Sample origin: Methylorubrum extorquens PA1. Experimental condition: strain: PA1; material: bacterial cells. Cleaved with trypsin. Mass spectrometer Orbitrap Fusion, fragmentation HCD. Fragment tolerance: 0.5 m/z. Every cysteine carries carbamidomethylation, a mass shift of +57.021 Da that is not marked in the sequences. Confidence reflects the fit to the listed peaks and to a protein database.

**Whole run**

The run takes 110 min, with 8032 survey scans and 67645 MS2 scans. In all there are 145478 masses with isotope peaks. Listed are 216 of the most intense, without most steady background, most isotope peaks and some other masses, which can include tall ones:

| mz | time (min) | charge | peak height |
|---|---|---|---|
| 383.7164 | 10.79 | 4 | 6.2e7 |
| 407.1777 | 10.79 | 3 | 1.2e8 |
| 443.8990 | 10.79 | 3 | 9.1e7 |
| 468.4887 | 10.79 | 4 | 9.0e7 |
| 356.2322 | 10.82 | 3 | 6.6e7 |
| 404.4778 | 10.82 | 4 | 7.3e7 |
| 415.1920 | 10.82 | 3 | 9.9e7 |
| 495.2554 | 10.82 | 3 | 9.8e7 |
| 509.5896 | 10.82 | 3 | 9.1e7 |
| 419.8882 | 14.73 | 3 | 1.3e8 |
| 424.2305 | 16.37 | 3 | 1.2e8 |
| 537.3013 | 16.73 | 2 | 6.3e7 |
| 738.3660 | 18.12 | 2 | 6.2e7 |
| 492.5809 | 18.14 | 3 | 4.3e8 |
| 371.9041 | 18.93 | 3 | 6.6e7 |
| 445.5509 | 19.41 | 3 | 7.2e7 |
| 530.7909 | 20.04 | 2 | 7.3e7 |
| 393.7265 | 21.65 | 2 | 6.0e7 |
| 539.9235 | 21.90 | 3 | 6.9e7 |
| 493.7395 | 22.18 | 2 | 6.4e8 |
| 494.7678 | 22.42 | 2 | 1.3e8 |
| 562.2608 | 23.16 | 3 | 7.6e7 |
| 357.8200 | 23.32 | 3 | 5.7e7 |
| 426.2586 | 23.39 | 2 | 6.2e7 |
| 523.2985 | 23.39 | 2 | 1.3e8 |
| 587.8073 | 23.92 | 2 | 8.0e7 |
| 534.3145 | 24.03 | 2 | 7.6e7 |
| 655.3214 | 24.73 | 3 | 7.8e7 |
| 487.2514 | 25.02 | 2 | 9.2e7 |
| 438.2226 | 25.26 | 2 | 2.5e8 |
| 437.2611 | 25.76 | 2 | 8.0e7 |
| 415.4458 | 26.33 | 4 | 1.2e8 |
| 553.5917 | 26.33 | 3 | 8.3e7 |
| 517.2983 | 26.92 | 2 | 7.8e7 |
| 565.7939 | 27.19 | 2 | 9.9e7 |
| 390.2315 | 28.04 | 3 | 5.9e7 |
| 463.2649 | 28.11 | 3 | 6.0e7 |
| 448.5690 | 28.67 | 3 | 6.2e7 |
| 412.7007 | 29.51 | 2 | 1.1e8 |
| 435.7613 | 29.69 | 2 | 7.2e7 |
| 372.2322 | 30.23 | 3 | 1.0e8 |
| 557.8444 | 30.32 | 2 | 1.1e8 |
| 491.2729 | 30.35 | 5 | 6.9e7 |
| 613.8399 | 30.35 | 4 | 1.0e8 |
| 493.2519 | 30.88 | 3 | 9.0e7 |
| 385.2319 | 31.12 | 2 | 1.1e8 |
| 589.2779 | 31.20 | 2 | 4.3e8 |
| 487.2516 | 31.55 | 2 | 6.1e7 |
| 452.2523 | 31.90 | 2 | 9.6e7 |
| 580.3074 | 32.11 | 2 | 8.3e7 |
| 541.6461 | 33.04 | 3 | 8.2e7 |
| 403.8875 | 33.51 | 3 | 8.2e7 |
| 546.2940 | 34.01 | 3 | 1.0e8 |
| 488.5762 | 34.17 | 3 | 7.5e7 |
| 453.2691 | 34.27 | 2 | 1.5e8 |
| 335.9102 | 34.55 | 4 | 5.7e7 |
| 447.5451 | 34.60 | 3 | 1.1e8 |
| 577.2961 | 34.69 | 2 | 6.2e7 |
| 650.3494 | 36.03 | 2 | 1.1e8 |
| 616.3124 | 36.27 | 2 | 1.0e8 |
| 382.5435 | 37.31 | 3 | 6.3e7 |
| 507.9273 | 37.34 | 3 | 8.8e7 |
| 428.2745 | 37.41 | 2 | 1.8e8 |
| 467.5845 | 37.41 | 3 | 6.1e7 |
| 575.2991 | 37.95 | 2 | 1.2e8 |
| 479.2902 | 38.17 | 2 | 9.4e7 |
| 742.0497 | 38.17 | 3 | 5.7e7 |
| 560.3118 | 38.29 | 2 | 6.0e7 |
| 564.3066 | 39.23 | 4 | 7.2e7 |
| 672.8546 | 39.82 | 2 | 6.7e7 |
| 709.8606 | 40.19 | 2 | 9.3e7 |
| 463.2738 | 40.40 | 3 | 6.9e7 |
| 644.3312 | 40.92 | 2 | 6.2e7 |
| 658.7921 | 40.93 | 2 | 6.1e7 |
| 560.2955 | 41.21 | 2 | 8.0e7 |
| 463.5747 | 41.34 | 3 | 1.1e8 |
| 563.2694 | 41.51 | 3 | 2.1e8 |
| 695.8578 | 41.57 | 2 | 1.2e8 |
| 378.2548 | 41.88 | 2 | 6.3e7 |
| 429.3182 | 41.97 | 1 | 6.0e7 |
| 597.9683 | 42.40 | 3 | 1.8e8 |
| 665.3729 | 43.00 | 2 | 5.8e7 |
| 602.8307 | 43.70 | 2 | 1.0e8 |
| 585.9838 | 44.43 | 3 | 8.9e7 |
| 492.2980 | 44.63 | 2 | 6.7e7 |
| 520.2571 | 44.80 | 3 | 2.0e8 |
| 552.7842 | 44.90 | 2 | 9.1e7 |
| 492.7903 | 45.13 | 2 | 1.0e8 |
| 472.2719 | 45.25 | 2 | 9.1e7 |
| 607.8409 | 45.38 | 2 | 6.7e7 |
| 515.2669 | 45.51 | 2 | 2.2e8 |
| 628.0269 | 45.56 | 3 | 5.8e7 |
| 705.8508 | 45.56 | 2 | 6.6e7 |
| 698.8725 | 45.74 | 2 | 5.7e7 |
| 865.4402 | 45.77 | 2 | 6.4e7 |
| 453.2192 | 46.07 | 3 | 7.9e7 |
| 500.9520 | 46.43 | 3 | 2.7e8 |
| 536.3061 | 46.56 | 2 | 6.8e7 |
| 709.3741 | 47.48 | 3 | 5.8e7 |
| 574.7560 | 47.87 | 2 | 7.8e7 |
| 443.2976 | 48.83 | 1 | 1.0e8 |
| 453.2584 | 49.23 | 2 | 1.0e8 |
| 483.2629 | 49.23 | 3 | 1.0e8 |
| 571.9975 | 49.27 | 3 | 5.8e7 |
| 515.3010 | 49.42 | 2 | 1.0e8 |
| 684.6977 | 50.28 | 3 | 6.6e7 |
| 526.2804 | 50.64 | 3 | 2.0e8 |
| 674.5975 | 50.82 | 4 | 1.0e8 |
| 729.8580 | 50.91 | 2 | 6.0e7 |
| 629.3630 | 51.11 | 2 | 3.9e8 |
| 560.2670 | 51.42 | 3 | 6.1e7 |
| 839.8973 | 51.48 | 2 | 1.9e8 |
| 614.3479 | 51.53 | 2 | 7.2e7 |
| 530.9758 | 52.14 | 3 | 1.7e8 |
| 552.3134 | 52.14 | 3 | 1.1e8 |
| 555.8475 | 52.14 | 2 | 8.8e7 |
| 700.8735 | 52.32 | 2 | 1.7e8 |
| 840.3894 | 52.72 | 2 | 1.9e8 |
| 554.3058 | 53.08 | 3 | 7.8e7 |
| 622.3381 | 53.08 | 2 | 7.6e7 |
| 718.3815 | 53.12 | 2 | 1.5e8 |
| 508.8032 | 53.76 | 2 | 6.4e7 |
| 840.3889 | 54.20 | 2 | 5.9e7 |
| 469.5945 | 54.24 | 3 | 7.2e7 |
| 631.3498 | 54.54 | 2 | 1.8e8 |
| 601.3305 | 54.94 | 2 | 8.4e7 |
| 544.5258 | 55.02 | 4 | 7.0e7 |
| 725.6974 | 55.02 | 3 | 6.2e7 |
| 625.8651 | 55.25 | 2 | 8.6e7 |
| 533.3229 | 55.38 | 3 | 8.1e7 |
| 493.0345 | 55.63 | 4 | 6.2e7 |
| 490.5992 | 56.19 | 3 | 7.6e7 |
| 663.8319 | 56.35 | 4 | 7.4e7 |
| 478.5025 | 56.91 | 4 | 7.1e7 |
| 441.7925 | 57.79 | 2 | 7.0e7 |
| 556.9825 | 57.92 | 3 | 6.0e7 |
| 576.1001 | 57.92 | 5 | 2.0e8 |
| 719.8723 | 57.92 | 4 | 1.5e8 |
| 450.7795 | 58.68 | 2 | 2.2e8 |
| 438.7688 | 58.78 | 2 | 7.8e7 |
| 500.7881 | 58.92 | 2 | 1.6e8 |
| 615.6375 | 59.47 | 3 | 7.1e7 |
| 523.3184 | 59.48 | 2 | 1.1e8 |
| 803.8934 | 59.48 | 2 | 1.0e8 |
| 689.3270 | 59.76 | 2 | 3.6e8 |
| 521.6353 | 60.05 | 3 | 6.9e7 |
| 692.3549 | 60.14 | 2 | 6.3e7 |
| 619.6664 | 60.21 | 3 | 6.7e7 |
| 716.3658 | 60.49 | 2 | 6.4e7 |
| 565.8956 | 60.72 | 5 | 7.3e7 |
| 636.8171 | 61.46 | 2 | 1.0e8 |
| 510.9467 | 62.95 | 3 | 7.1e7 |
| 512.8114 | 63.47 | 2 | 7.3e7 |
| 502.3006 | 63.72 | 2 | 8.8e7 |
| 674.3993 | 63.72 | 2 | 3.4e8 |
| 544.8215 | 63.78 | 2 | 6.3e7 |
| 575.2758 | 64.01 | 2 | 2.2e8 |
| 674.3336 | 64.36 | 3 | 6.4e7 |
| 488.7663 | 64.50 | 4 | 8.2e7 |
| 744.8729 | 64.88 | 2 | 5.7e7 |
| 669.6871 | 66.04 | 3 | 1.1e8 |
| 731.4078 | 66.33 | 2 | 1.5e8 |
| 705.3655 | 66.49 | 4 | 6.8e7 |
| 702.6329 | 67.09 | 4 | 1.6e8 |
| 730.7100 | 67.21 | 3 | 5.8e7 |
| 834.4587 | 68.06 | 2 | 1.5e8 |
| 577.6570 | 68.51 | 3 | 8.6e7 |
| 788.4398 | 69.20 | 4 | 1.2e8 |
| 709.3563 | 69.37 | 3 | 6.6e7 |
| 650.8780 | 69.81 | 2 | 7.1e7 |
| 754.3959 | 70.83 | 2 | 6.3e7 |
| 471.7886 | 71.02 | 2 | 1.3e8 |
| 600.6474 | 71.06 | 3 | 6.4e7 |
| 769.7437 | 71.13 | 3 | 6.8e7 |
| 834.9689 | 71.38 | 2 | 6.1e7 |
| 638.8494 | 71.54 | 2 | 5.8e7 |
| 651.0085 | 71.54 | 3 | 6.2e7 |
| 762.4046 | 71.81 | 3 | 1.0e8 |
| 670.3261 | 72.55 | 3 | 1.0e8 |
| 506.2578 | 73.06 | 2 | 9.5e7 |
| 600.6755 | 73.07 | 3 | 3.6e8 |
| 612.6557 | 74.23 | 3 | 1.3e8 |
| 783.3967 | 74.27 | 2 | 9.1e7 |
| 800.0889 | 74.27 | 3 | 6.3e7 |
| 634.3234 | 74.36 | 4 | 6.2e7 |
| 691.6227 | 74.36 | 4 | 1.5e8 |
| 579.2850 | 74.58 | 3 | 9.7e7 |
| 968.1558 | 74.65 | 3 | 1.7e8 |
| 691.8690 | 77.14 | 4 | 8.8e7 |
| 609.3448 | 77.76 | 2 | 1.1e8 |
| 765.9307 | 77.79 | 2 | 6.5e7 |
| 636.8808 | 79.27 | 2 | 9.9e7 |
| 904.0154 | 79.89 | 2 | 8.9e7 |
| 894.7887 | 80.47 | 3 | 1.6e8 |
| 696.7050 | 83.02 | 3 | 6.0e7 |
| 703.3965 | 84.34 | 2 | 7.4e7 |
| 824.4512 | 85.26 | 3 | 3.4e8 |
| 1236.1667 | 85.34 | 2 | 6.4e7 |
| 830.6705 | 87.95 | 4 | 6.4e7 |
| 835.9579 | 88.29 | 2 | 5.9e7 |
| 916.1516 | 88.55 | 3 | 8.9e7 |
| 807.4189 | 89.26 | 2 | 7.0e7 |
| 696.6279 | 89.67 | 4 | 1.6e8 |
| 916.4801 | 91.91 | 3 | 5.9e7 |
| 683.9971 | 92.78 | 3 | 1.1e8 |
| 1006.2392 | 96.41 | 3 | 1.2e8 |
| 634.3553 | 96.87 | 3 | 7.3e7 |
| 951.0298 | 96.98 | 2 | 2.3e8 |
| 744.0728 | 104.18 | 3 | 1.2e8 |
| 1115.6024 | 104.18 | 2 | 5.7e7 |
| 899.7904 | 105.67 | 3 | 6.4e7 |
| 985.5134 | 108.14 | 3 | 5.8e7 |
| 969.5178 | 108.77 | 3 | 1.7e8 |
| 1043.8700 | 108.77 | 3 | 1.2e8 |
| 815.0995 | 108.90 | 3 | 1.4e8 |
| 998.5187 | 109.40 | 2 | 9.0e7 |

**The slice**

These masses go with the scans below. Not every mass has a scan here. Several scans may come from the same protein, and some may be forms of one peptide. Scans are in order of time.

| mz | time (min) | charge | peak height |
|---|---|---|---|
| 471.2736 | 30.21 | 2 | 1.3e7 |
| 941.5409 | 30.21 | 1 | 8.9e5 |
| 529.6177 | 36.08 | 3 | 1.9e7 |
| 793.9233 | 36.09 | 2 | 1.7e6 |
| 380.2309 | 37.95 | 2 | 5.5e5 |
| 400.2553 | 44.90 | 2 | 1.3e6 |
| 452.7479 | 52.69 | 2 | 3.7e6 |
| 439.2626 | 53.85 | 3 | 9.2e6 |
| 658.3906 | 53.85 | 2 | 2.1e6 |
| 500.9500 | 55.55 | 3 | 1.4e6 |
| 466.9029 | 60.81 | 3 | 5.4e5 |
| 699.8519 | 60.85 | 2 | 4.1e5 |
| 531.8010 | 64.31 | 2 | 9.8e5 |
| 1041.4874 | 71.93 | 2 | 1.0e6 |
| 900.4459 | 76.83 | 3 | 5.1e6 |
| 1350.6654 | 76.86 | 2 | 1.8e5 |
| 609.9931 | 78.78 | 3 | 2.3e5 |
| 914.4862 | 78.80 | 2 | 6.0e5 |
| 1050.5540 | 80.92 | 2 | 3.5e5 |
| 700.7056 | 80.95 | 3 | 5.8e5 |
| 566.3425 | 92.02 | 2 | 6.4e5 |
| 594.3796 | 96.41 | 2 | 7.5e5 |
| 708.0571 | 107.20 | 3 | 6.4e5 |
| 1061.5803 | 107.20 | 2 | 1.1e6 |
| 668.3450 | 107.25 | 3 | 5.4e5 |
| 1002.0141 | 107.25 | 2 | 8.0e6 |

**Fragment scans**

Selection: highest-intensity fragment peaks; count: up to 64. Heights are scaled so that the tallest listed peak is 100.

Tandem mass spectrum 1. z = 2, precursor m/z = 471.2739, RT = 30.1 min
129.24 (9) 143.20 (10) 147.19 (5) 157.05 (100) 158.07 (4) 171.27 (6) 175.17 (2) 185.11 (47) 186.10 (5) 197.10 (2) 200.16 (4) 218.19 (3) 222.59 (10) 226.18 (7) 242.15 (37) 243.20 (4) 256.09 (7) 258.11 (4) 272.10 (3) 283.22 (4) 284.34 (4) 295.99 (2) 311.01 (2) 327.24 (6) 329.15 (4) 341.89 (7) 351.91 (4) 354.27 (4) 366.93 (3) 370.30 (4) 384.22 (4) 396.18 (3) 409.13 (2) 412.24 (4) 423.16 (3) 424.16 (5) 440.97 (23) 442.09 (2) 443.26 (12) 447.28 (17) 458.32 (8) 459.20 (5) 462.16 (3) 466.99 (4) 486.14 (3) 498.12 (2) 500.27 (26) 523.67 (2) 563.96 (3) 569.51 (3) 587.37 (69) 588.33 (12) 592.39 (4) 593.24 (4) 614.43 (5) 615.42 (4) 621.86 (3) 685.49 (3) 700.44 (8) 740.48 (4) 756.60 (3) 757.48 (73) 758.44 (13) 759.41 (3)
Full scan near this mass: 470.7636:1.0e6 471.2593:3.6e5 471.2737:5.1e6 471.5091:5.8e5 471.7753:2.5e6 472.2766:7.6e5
Potential peptides:
  ALGLSGPQAK: firm, 99%
Ion assignments: 129.24 y1-H2O+; 147.19 y1+; 157.05 a2+; 185.11 b2+; 200.16 y2-H2O+; 218.19 y2+; 242.15 b3+; 327.24 a4+; 329.15 y3-NH3+; 443.26 y4+; 500.27 y5+; 587.37 y6+; 588.33 y6+ isotope; 700.44 y7+; 757.48 y8+; 758.44 y8+ isotope

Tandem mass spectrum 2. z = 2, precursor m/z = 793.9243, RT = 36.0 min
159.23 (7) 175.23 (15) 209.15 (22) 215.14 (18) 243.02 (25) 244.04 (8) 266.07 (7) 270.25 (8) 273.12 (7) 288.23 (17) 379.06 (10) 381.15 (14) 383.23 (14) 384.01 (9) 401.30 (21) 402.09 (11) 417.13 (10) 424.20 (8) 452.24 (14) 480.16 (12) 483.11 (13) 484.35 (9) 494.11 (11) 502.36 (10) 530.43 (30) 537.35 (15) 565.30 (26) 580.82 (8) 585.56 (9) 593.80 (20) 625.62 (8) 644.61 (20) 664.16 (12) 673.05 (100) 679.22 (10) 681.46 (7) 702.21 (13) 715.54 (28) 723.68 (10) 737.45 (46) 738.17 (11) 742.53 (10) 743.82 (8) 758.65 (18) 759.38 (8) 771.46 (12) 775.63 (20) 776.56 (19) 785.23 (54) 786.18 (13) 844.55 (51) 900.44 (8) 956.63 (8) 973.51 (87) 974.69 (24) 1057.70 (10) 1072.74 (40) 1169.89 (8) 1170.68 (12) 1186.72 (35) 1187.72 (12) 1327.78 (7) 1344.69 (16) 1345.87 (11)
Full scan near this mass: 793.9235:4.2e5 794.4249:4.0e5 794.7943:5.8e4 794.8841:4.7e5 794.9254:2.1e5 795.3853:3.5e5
Potential peptides:
  LEGTNVEEGKEIIR: firm, 99%
Ion assignments: 175.23 y1+; 215.14 a2+; 270.25 y2-H2O+; 288.23 y2+; 383.23 b4-H2O+; 401.30 b4+ or y3+; 530.43 y4+; 593.80 y10++ or b11++; 644.61 y11++; 673.05 y12++; 715.54 y6+; 737.45 y13++; 785.23 prec-H2O++; 844.55 y7+; 956.63 y8-NH3+; 973.51 y8+; 974.69 y8+ isotope; 1057.70 b10+; 1072.74 y9+; 1186.72 y10+; 1187.72 y10+ isotope; 1327.78 y12-NH3+; 1344.69 y12+; 1345.87 y12+ isotope

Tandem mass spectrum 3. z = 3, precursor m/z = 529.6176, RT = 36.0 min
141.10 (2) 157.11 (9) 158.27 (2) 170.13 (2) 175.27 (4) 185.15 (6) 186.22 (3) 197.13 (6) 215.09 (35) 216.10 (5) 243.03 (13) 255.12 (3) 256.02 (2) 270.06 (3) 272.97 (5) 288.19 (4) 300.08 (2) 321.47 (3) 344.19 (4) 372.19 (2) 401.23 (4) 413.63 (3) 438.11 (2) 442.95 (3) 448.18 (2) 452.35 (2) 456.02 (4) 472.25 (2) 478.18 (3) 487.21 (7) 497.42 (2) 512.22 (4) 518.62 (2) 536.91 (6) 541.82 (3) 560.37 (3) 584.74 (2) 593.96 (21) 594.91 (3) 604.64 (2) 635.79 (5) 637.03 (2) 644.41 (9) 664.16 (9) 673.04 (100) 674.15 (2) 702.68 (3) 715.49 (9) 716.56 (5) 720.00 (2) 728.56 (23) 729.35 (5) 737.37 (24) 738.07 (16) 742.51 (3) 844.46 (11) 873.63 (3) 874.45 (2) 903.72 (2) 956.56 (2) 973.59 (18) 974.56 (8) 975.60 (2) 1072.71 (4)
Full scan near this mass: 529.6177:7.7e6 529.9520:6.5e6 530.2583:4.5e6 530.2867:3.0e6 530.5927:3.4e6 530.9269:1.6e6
Same neutral mass as scan 2, in a different charge state and at about the same time. Shared peaks include that scan's y2+, y6+, y7+, y8+, y9+, y11++, y12++ and y13++.
Potential peptides:
  LEGTNVEEGKEIIR: firm, 99%
Ion assignments: 157.11 y1-H2O+; 175.27 y1+; 215.09 a2+; 243.03 b2+; 288.19 y2+; 536.91 y9++; 593.96 y10++ or b11++; 644.41 y11++; 664.16 y12-H2O++; 673.04 y12++; 715.49 y6+; 716.56 y6+ isotope; 728.56 y13-H2O++; 737.37 y13++; 844.46 y7+; 956.56 y8-NH3+; 973.59 y8+; 974.56 y8+ isotope; 1072.71 y9+

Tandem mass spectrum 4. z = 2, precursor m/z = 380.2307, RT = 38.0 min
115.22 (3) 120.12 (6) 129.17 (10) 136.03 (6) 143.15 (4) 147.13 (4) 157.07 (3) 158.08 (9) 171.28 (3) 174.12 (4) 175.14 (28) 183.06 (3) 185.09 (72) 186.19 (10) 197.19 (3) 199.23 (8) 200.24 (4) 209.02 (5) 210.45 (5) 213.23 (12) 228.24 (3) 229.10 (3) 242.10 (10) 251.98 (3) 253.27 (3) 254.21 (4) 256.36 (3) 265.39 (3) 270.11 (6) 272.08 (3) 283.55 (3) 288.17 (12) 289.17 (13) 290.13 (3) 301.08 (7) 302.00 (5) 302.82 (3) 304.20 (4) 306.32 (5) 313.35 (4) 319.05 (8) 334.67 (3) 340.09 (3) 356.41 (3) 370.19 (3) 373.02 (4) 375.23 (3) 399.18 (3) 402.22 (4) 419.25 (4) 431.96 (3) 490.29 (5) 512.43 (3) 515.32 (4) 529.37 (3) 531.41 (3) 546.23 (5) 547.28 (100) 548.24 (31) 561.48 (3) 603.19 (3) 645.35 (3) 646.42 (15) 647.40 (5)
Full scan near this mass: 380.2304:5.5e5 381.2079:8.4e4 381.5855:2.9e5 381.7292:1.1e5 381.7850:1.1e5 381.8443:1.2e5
Potential peptides:
  LVGALMR: firm, 99%
Ion assignments: 158.08 y1-NH3+; 175.14 y1+; 185.09 a2+; 213.23 b2+; 242.10 a3+; 270.11 b3+; 288.17 y2-H2O+; 289.17 y2-NH3+; 402.22 y3-NH3+; 419.25 y3+; 490.29 y4+; 547.28 y5+; 548.24 y5+ isotope; 646.42 y6+; 647.40 y6+ isotope

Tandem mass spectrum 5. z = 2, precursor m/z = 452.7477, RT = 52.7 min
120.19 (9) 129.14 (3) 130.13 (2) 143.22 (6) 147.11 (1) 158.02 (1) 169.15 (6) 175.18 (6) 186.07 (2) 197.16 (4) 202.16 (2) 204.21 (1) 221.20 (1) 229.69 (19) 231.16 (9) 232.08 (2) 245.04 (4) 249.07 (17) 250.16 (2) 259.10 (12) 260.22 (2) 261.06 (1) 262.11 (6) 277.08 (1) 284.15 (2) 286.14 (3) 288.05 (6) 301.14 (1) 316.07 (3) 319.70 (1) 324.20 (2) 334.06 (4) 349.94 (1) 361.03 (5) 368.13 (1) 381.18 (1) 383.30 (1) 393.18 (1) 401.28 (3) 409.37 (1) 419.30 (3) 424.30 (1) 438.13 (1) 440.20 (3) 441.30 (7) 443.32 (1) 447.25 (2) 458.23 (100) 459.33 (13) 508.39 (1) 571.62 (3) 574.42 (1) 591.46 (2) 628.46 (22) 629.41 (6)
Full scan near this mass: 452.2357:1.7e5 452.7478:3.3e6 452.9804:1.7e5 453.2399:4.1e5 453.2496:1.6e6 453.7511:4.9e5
Potential peptides:
  EFGLPVSR: firm, 99%
Ion assignments: 120.19 immonium F; 175.18 y1+; 229.69 y4++; 245.04 y2-NH3+; 249.07 a2+; 259.10 b2-H2O+; 262.11 y2+; 286.14 y5++; 316.07 b3-H2O+; 334.06 b3+; 361.03 y3+; 440.20 y4-H2O+; 441.30 y4-NH3+; 458.23 y4+; 459.33 y4+ isotope; 628.46 y6+; 629.41 y6+ isotope

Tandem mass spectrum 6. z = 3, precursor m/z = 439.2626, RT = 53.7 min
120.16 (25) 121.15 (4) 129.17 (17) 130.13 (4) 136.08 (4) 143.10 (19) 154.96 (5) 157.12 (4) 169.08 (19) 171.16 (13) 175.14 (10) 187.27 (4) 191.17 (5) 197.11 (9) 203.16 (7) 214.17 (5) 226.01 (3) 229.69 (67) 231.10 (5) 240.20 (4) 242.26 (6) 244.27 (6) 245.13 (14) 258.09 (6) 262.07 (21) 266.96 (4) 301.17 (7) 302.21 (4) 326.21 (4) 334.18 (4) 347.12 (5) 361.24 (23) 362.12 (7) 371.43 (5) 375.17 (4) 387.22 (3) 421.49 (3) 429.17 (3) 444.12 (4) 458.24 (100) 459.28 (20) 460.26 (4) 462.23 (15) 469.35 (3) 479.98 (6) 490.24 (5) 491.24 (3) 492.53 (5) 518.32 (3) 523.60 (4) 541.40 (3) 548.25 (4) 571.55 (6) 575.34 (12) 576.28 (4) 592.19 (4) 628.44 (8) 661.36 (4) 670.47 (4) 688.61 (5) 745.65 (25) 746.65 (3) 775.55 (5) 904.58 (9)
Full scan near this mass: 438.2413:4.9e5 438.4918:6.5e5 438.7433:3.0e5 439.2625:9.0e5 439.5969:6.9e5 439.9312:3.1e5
Compared with scan 5, the neutral mass is about 411.29 Da heavier. Shared peaks include that scan's y1+, y2+, y3+, y4+, y4++ and y6+. Moved by the same mass: scan 5's b3+ to 745.65 (b7+ here).
Potential peptides:
  AVLKEFGLPVSR: firm, 99%
Ion assignments: 120.16 immonium F; 143.10 a2+; 171.16 b2+; 175.14 y1+; 229.69 y4++; 245.13 y2-NH3+; 262.07 y2+; 361.24 y3+; 362.12 y3+ isotope; 458.24 y4+; 459.28 y4+ isotope; 541.40 b5+; 628.44 y6+; 745.65 b7+; 746.65 b7+ isotope; 775.55 y7+; 904.58 y8+

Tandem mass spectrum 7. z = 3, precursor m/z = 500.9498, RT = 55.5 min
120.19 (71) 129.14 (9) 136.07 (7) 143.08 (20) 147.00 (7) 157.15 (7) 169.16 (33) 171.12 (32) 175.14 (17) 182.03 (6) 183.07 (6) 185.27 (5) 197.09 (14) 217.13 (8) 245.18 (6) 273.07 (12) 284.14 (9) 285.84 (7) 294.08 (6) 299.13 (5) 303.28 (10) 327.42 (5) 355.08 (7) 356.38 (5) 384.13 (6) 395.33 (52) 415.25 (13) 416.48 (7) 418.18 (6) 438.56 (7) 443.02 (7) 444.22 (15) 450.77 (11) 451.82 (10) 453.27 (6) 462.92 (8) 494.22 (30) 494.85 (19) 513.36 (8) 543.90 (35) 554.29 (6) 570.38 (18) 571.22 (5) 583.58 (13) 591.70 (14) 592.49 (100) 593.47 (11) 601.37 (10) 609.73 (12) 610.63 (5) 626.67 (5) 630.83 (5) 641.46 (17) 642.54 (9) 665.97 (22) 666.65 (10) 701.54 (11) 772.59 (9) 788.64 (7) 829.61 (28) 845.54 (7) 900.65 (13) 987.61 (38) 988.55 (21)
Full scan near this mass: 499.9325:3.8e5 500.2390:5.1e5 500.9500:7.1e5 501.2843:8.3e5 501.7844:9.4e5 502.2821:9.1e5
Potential peptides:
  VAFPVSAGMAGPLKR: firm, 99%
Ion assignments: 120.19 immonium F; 143.08 a2+; 157.15 y1-H2O+; 171.12 b2+; 175.14 y1+; 285.84 y5++; 303.28 y2+; 356.38 b8-H2O++; 395.33 y12+++; 415.25 b4+ or y8++; 450.77 y9++; 494.22 y10++; 513.36 y4+; 543.90 y11++; 570.38 y5+; 571.22 y5+ isotope; 583.58 y12-H2O++; 592.49 y12++; 601.37 b6+; 641.46 y6+; 642.54 y6+ isotope; 665.97 y13++; 701.54 y14++; 772.59 y7+; 829.61 y8+; 900.65 y9+; 987.61 y10+

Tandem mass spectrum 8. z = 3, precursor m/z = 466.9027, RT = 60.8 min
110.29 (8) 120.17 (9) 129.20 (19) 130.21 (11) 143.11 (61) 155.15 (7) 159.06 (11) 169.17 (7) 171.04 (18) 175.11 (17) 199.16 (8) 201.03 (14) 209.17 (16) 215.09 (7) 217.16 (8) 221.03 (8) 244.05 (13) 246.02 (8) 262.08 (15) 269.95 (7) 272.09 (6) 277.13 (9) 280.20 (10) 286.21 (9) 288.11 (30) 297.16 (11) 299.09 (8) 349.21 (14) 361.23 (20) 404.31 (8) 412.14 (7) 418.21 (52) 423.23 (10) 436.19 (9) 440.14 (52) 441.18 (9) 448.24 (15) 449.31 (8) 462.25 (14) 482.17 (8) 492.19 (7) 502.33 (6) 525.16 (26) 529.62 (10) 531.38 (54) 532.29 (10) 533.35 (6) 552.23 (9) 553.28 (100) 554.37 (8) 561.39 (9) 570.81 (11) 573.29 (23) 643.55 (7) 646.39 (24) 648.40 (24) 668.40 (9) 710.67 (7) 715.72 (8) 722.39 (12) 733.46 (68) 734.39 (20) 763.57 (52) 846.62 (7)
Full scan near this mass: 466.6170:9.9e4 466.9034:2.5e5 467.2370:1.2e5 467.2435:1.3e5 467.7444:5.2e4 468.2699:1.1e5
Potential peptides:
  HAACLLSDIGWR: firm, 99%
Ion assignments: 159.06 immonium W; 175.11 y1+; 209.17 b2+; 277.13 b5++; 280.20 b3+; 361.23 y2+; 418.21 y3+; 440.14 b4+; 441.18 b4+ isotope; 531.38 y4+; 532.29 y4+ isotope; 553.28 b5+; 554.37 b5+ isotope; 646.39 y5+; 648.40 b6-H2O+; 733.46 y6+; 734.39 y6+ isotope; 846.62 y7+

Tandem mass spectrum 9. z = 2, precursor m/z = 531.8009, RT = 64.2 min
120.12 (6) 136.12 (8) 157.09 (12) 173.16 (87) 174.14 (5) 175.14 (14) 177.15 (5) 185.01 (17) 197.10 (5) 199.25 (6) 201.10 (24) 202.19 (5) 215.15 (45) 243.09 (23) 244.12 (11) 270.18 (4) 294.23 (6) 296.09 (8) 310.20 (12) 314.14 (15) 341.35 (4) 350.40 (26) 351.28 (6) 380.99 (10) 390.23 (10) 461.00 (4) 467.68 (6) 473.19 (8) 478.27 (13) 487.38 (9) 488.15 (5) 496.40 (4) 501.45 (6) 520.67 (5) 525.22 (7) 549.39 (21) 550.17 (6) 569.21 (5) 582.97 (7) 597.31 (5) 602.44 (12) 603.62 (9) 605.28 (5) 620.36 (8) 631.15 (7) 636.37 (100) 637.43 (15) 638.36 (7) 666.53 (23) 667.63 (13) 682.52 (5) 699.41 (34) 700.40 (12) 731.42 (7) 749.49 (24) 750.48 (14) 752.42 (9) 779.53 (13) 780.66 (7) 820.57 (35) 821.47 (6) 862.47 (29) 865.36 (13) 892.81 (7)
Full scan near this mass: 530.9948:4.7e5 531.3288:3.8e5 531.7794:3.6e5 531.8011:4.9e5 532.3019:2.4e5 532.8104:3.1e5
Potential peptides:
  EIAISAFGVR: firm, 99%
Ion assignments: 120.12 immonium F; 157.09 y1-H2O+; 175.14 y1+; 215.15 a2+; 243.09 b2+; 296.09 b3-H2O+; 314.14 b3+; 478.27 y4+; 496.40 b5-H2O+; 549.39 y5+; 636.37 y6+; 637.43 y6+ isotope; 731.42 y7-H2O+; 749.49 y7+; 750.48 y7+ isotope; 820.57 y8+; 821.47 y8+ isotope

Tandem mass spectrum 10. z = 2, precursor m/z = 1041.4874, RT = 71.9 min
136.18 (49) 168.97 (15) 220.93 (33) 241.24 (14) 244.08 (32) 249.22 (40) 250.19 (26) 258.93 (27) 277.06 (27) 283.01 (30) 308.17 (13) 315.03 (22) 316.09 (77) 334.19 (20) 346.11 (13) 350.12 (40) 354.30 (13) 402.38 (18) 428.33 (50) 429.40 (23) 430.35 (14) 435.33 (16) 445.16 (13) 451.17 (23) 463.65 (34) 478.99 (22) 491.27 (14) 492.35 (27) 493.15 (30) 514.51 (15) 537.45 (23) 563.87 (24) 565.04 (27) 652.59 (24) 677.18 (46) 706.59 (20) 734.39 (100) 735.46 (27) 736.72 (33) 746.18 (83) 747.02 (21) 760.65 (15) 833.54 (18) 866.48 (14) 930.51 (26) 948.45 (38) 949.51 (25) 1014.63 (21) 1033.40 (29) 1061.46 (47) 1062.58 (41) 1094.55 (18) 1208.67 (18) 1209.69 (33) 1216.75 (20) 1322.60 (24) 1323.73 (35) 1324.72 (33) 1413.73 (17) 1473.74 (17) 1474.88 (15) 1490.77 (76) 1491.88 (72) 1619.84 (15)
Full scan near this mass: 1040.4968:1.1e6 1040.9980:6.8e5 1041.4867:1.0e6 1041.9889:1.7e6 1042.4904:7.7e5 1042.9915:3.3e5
Potential peptides:
  LYGEEPANFLDVGGGASEEK: firm, 99%
Ion assignments: 136.18 immonium Y; 249.22 a2+; 277.06 b2+; 316.09 b3-H2O+; 334.19 b3+; 435.33 a4+; 445.16 b4-H2O+; 492.35 y4+; 677.18 y7+; 734.39 y8+; 735.46 y8+ isotope; 746.18 y15++; 833.54 y9+; 930.51 y10-H2O+; 948.45 y10+; 949.51 y10+ isotope; 1061.46 y11+; 1208.67 y12+; 1322.60 y13+; 1473.74 y15-NH3+; 1474.88 y15-NH3+ isotope; 1490.77 y15+; 1491.88 y15+ isotope; 1619.84 y16+

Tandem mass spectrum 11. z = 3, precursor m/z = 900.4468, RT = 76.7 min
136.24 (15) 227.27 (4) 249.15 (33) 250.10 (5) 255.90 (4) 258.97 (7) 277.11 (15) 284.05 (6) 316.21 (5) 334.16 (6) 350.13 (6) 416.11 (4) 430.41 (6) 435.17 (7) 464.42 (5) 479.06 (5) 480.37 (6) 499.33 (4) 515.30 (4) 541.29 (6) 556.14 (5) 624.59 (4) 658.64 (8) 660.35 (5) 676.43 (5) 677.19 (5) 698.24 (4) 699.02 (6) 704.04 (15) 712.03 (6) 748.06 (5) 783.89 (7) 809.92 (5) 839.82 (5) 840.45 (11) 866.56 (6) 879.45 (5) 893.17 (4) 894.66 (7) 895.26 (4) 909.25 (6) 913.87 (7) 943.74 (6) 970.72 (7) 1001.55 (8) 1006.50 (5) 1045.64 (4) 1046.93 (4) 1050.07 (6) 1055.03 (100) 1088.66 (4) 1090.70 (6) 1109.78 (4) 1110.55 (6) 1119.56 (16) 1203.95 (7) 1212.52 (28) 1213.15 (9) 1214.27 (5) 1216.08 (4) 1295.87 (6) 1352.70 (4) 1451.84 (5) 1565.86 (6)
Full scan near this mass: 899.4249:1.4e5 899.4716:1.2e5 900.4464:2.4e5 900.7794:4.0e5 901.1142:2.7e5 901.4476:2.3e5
Against scan 10, the neutral mass is about 617.36 Da heavier. Shared peaks include that scan's b2+ and b3+. Moved by the same mass, divided by the ion's charge: that scan's y4+ to 1109.78 (y10+ here), y10+ to 1565.86 (y16+ here), y15++ to 1055.03 (y21++ here).
Potential peptides:
  LYGEEPANFLDVGGGASEEKVTAAFK: good, 90%
Ion assignments: 136.24 immonium Y; 249.15 a2+; 277.11 b2+; 316.21 b3-H2O+; 334.16 b3+; 676.43 y14++; 970.72 y19++; 1055.03 y21++; 1109.78 y10+; 1212.52 y24++; 1565.86 y16+

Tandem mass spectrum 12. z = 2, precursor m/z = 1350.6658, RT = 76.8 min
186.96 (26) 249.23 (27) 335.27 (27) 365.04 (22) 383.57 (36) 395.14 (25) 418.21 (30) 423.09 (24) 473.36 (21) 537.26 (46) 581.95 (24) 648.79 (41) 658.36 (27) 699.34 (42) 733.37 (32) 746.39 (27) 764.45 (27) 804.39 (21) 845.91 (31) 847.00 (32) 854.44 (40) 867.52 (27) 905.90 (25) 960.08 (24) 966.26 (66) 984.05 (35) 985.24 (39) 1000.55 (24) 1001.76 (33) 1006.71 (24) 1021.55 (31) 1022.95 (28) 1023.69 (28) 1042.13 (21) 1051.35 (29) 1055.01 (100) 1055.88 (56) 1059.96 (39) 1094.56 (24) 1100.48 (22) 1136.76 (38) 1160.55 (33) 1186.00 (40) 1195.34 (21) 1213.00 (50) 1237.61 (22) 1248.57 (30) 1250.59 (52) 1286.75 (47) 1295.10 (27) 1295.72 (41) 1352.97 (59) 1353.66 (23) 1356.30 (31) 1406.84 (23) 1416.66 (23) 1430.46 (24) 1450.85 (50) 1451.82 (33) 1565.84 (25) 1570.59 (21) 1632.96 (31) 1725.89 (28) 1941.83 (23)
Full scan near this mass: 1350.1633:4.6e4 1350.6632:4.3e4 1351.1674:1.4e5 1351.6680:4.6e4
Potential peptides:
  LYGEEPANFLDVGGGASEEKVTAAFK isolated at M+1: good, 90%
Ion assignments: 249.23 a2+; 365.04 y3+; 418.21 y4-H2O+; 537.26 y5+; 746.39 y7-H2O+; 764.45 y7+; 1021.55 b9+; 1055.01 y21++; 1237.61 y12+; 1450.85 y15+; 1451.82 y15+ isotope; 1565.84 y16+

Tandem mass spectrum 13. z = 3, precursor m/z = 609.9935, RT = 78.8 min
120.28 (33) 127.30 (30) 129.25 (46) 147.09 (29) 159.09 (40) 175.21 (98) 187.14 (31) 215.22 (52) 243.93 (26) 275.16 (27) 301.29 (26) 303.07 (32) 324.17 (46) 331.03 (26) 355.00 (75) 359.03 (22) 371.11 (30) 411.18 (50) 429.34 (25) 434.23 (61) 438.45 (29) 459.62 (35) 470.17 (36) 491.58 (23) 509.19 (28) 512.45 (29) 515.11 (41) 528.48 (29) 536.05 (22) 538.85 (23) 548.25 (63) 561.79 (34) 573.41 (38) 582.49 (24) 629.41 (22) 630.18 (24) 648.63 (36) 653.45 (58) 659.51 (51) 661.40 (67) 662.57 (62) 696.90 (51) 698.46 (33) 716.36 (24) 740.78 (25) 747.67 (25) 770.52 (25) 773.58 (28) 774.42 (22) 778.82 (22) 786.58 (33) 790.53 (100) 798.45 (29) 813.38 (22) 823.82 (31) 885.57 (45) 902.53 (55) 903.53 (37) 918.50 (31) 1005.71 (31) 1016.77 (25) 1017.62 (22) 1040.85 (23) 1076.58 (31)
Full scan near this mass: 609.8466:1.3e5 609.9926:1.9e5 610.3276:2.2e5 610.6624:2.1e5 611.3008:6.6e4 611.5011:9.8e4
Potential peptides:
  LTDPLIVSAQELNMQR: firm, 99%
Ion assignments: 175.21 y1+; 187.14 a2+; 215.22 b2+; 434.23 y3+; 538.85 y9++; 548.25 y4+; 653.45 b6+; 661.40 y5+; 790.53 y6+; 798.45 y14-H2O++; 918.50 y7+; 1076.58 y9+

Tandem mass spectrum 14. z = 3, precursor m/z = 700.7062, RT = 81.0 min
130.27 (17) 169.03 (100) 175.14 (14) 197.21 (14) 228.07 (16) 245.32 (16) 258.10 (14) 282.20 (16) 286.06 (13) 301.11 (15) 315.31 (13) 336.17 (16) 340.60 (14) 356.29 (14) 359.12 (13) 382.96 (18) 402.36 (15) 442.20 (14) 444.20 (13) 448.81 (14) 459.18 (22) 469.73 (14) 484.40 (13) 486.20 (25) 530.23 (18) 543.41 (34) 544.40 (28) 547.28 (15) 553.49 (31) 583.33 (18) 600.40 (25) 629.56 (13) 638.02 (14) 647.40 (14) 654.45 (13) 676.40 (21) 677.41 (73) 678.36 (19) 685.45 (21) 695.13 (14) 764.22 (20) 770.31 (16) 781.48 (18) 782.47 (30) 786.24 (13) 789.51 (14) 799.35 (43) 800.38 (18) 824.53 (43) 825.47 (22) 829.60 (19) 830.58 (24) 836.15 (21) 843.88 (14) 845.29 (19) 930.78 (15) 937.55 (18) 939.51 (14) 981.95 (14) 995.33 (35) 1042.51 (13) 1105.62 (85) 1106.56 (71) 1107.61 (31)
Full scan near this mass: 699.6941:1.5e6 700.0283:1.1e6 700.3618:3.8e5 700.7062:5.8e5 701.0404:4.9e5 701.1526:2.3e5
Potential peptides:
  AQTNAGGAQPVPALFFAGVQR: firm, 99%
Ion assignments: 175.14 y1+; 286.06 y2-NH3+; 301.11 b3+; 402.36 y3+; 442.20 y4-NH3+; 448.81 b10++; 459.18 y4+; 486.20 b5+; 530.23 y5+; 543.41 b6+; 553.49 y10++; 583.33 b7-NH3+; 600.40 b7+; 677.41 y6+; 678.36 y6+ isotope; 786.24 b16++; 799.35 b9+; 800.38 b9+ isotope; 824.53 y7+; 825.47 y7+ isotope; 843.88 y17++; 937.55 y8+; 995.33 b11+; 1105.62 y10+; 1106.56 y10+ isotope

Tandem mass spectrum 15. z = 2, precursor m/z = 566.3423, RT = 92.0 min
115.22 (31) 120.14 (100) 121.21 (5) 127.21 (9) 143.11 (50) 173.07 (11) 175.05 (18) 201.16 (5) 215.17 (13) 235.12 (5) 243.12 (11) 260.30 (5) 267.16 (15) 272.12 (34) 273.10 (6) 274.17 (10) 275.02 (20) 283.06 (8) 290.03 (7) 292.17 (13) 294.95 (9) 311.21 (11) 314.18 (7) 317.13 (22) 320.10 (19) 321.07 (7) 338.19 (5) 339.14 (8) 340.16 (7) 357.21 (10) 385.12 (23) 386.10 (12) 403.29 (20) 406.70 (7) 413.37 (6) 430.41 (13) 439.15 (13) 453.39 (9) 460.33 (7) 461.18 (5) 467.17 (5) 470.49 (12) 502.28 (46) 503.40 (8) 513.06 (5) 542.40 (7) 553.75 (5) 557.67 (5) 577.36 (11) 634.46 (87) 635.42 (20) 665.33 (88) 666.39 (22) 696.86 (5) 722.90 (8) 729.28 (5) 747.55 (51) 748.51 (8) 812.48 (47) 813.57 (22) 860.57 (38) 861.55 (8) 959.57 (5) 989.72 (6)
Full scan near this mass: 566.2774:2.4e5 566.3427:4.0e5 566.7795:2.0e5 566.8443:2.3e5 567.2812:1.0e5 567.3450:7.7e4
Potential peptides:
  AAELLGFLGLK: firm, 99%
Ion assignments: 115.22 a2+; 120.14 immonium F; 143.11 b2+; 243.12 y2-NH3+; 260.30 y2+; 272.12 b3+; 317.13 y3+; 357.21 a4+; 385.12 b4+; 413.37 y4-NH3+; 430.41 y4+; 577.36 y5+; 634.46 y6+; 635.42 y6+ isotope; 747.55 y7+; 748.51 y7+ isotope; 860.57 y8+; 861.55 y8+ isotope; 989.72 y9+

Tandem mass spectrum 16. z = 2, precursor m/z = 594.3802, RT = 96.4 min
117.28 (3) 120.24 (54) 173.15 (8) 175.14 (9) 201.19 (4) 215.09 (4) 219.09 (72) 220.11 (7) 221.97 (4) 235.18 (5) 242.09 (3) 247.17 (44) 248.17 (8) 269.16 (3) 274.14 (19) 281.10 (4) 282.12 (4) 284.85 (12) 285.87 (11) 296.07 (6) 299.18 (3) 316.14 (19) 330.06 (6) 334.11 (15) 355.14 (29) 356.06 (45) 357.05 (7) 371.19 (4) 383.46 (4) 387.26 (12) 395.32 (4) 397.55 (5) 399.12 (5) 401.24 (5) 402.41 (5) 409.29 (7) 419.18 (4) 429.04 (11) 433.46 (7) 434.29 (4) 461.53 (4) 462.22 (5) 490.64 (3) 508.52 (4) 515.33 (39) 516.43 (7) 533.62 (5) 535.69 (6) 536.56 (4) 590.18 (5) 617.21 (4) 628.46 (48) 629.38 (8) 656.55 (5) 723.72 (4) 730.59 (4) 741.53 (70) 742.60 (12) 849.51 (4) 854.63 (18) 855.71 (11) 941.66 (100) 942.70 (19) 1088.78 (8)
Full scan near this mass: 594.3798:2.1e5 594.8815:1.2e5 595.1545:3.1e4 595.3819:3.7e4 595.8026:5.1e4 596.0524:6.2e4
Potential peptides:
  VFSILLQLVR: firm, 99%
Ion assignments: 120.24 immonium F; 175.14 y1+; 219.09 a2+; 247.17 b2+; 274.14 y2+; 316.14 b3-H2O+; 334.11 b3+; 387.26 y3+; 515.33 y4+; 516.43 y4+ isotope; 628.46 y5+; 629.38 y5+ isotope; 741.53 y6+; 742.60 y6+ isotope; 854.63 y7+; 855.71 y7+ isotope; 941.66 y8+; 942.70 y8+ isotope; 1088.78 y9+

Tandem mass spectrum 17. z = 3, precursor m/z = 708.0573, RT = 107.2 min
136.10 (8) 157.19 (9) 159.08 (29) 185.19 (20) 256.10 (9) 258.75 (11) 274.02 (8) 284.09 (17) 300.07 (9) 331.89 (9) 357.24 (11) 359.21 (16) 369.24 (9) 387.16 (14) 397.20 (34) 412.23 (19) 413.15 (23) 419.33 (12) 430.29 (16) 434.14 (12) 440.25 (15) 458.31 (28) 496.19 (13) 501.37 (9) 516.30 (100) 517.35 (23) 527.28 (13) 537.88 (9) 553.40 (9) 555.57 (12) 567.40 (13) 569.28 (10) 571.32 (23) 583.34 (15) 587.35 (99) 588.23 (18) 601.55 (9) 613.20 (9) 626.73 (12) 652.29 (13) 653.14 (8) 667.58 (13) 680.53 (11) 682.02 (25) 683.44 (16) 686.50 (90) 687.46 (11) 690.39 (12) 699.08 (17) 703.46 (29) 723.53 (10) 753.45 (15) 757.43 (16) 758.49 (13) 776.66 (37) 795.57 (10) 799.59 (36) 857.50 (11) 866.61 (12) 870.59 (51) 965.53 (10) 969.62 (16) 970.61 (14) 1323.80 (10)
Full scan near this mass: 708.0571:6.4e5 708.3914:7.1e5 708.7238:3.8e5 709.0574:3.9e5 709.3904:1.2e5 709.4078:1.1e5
Potential peptides:
  GTDLAIWPGELVALVAPSGAGK: firm, 99%
Ion assignments: 256.10 b3-H2O+; 258.75 y6++; 274.02 b3+; 359.21 a4+; 369.24 b4-H2O+; 387.16 b4+; 419.33 y5+; 430.29 a5+; 440.25 b5-H2O+; 458.31 b5+; 516.30 y6+; 517.35 y6+ isotope; 553.40 b6-H2O+; 571.32 b6+; 587.35 y7+; 588.23 y7+ isotope; 683.44 y15++; 686.50 y8+; 687.46 y8+ isotope; 757.43 b7+; 776.66 y16++; 799.59 y9+; 870.59 y10+; 969.62 y11+; 1323.80 b13+

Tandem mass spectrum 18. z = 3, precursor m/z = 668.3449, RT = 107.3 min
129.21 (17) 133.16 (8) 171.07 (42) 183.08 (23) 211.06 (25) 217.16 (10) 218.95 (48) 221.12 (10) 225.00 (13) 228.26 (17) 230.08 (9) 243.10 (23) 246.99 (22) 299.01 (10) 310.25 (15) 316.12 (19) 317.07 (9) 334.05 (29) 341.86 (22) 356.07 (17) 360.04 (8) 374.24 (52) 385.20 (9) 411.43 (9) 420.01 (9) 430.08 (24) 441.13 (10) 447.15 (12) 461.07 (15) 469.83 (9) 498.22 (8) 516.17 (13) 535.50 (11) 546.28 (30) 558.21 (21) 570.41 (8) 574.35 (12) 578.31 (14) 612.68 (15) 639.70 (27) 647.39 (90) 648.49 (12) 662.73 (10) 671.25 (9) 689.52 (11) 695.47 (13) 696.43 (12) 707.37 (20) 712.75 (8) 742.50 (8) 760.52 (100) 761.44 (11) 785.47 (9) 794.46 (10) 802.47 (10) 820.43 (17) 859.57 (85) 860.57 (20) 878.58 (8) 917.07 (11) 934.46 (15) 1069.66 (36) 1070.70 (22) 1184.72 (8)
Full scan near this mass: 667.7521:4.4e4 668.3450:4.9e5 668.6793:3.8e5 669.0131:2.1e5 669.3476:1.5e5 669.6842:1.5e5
Potential peptides:
  DMSMLEINPLVLTGDGGLK: firm, 99%
Ion assignments: 316.12 b3-H2O+; 334.05 b3+; 374.24 y4+; 447.15 b4-H2O+; 516.17 b9++; 535.50 y11++; 546.28 y6+; 578.31 b5+; 647.39 y7+; 648.49 y7+ isotope; 707.37 b6+; 760.52 y8+; 761.44 y8+ isotope; 802.47 b7-H2O+; 820.43 b7+; 859.57 y9+; 860.57 y9+ isotope; 934.46 b8+; 1069.66 y11+; 1070.70 y11+ isotope

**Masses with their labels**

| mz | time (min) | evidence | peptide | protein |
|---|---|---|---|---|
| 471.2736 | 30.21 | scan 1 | ALGLSGPQAK | sucC |
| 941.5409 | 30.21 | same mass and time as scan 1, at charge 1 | ALGLSGPQAK | sucC |
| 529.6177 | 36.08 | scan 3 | LEGTNVEEGKEIIR | sucC |
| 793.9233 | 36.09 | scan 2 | LEGTNVEEGKEIIR | sucC |
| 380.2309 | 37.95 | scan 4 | LVGALMR | ppx |
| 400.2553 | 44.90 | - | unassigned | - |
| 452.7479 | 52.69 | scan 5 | EFGLPVSR | sucC |
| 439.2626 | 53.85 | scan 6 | AVLKEFGLPVSR | sucC |
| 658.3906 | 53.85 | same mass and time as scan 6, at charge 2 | AVLKEFGLPVSR | sucC |
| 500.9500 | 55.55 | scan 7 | VAFPVSAGMAGPLKR | ppx |
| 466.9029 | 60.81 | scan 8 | HAACLLSDIGWR | ppx |
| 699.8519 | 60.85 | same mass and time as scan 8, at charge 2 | HAACLLSDIGWR | ppx |
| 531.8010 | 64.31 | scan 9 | EIAISAFGVR | ppx |
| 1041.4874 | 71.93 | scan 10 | LYGEEPANFLDVGGGASEEK | sucC |
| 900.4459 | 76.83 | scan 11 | LYGEEPANFLDVGGGASEEKVTAAFK | sucC |
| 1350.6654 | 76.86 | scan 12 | LYGEEPANFLDVGGGASEEKVTAAFK isolated at M+1 | sucC |
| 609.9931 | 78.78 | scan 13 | LTDPLIVSAQELNMQR | ppx |
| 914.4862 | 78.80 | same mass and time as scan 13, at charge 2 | LTDPLIVSAQELNMQR | ppx |
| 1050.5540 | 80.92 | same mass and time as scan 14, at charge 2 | AQTNAGGAQPVPALFFAGVQR | ABC transporter (A0A1S1P696) |
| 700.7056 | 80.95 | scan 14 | AQTNAGGAQPVPALFFAGVQR | ABC transporter (A0A1S1P696) |
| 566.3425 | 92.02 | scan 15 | AAELLGFLGLK | ABC transporter (A0A1S1P696) |
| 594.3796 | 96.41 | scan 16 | VFSILLQLVR | ABC transporter (A0A1S1P696) |
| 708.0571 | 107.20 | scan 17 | GTDLAIWPGELVALVAPSGAGK | ABC transporter (A0A1S1P696) |
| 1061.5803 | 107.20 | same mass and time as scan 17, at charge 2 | GTDLAIWPGELVALVAPSGAGK | ABC transporter (A0A1S1P696) |
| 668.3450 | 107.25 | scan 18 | DMSMLEINPLVLTGDGGLK | sucC |
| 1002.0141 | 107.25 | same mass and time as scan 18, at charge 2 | DMSMLEINPLVLTGDGGLK | sucC |

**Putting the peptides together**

- Scans 1, 2, 3, 5, 6, 10, 11, 12 and 18: 7 peptides of Succinate--CoA ligase [ADP-forming] subunit beta (sucC, A0A1S1P7B2, Methylorubrum extorquens). These scans cover residues 10-21, 176-185, 202-220, 288-313 and 359-372 of its 398 residues.
- Scans 4, 7, 8, 9 and 13: 5 peptides of exopolyphosphatase (ppx, A0AAX3WMN5, Methylorubrum extorquens). These scans cover residues 303-312, 326-341, 375-386 and 450-471 of its 517 residues.
- Scans 14, 15, 16 and 17: 4 peptides of ABC transporter (BK022_09640, A0A1S1P696, Methylorubrum extorquens). These scans cover residues 2-22, 36-57, 135-145 and 193-202 of its 236 residues.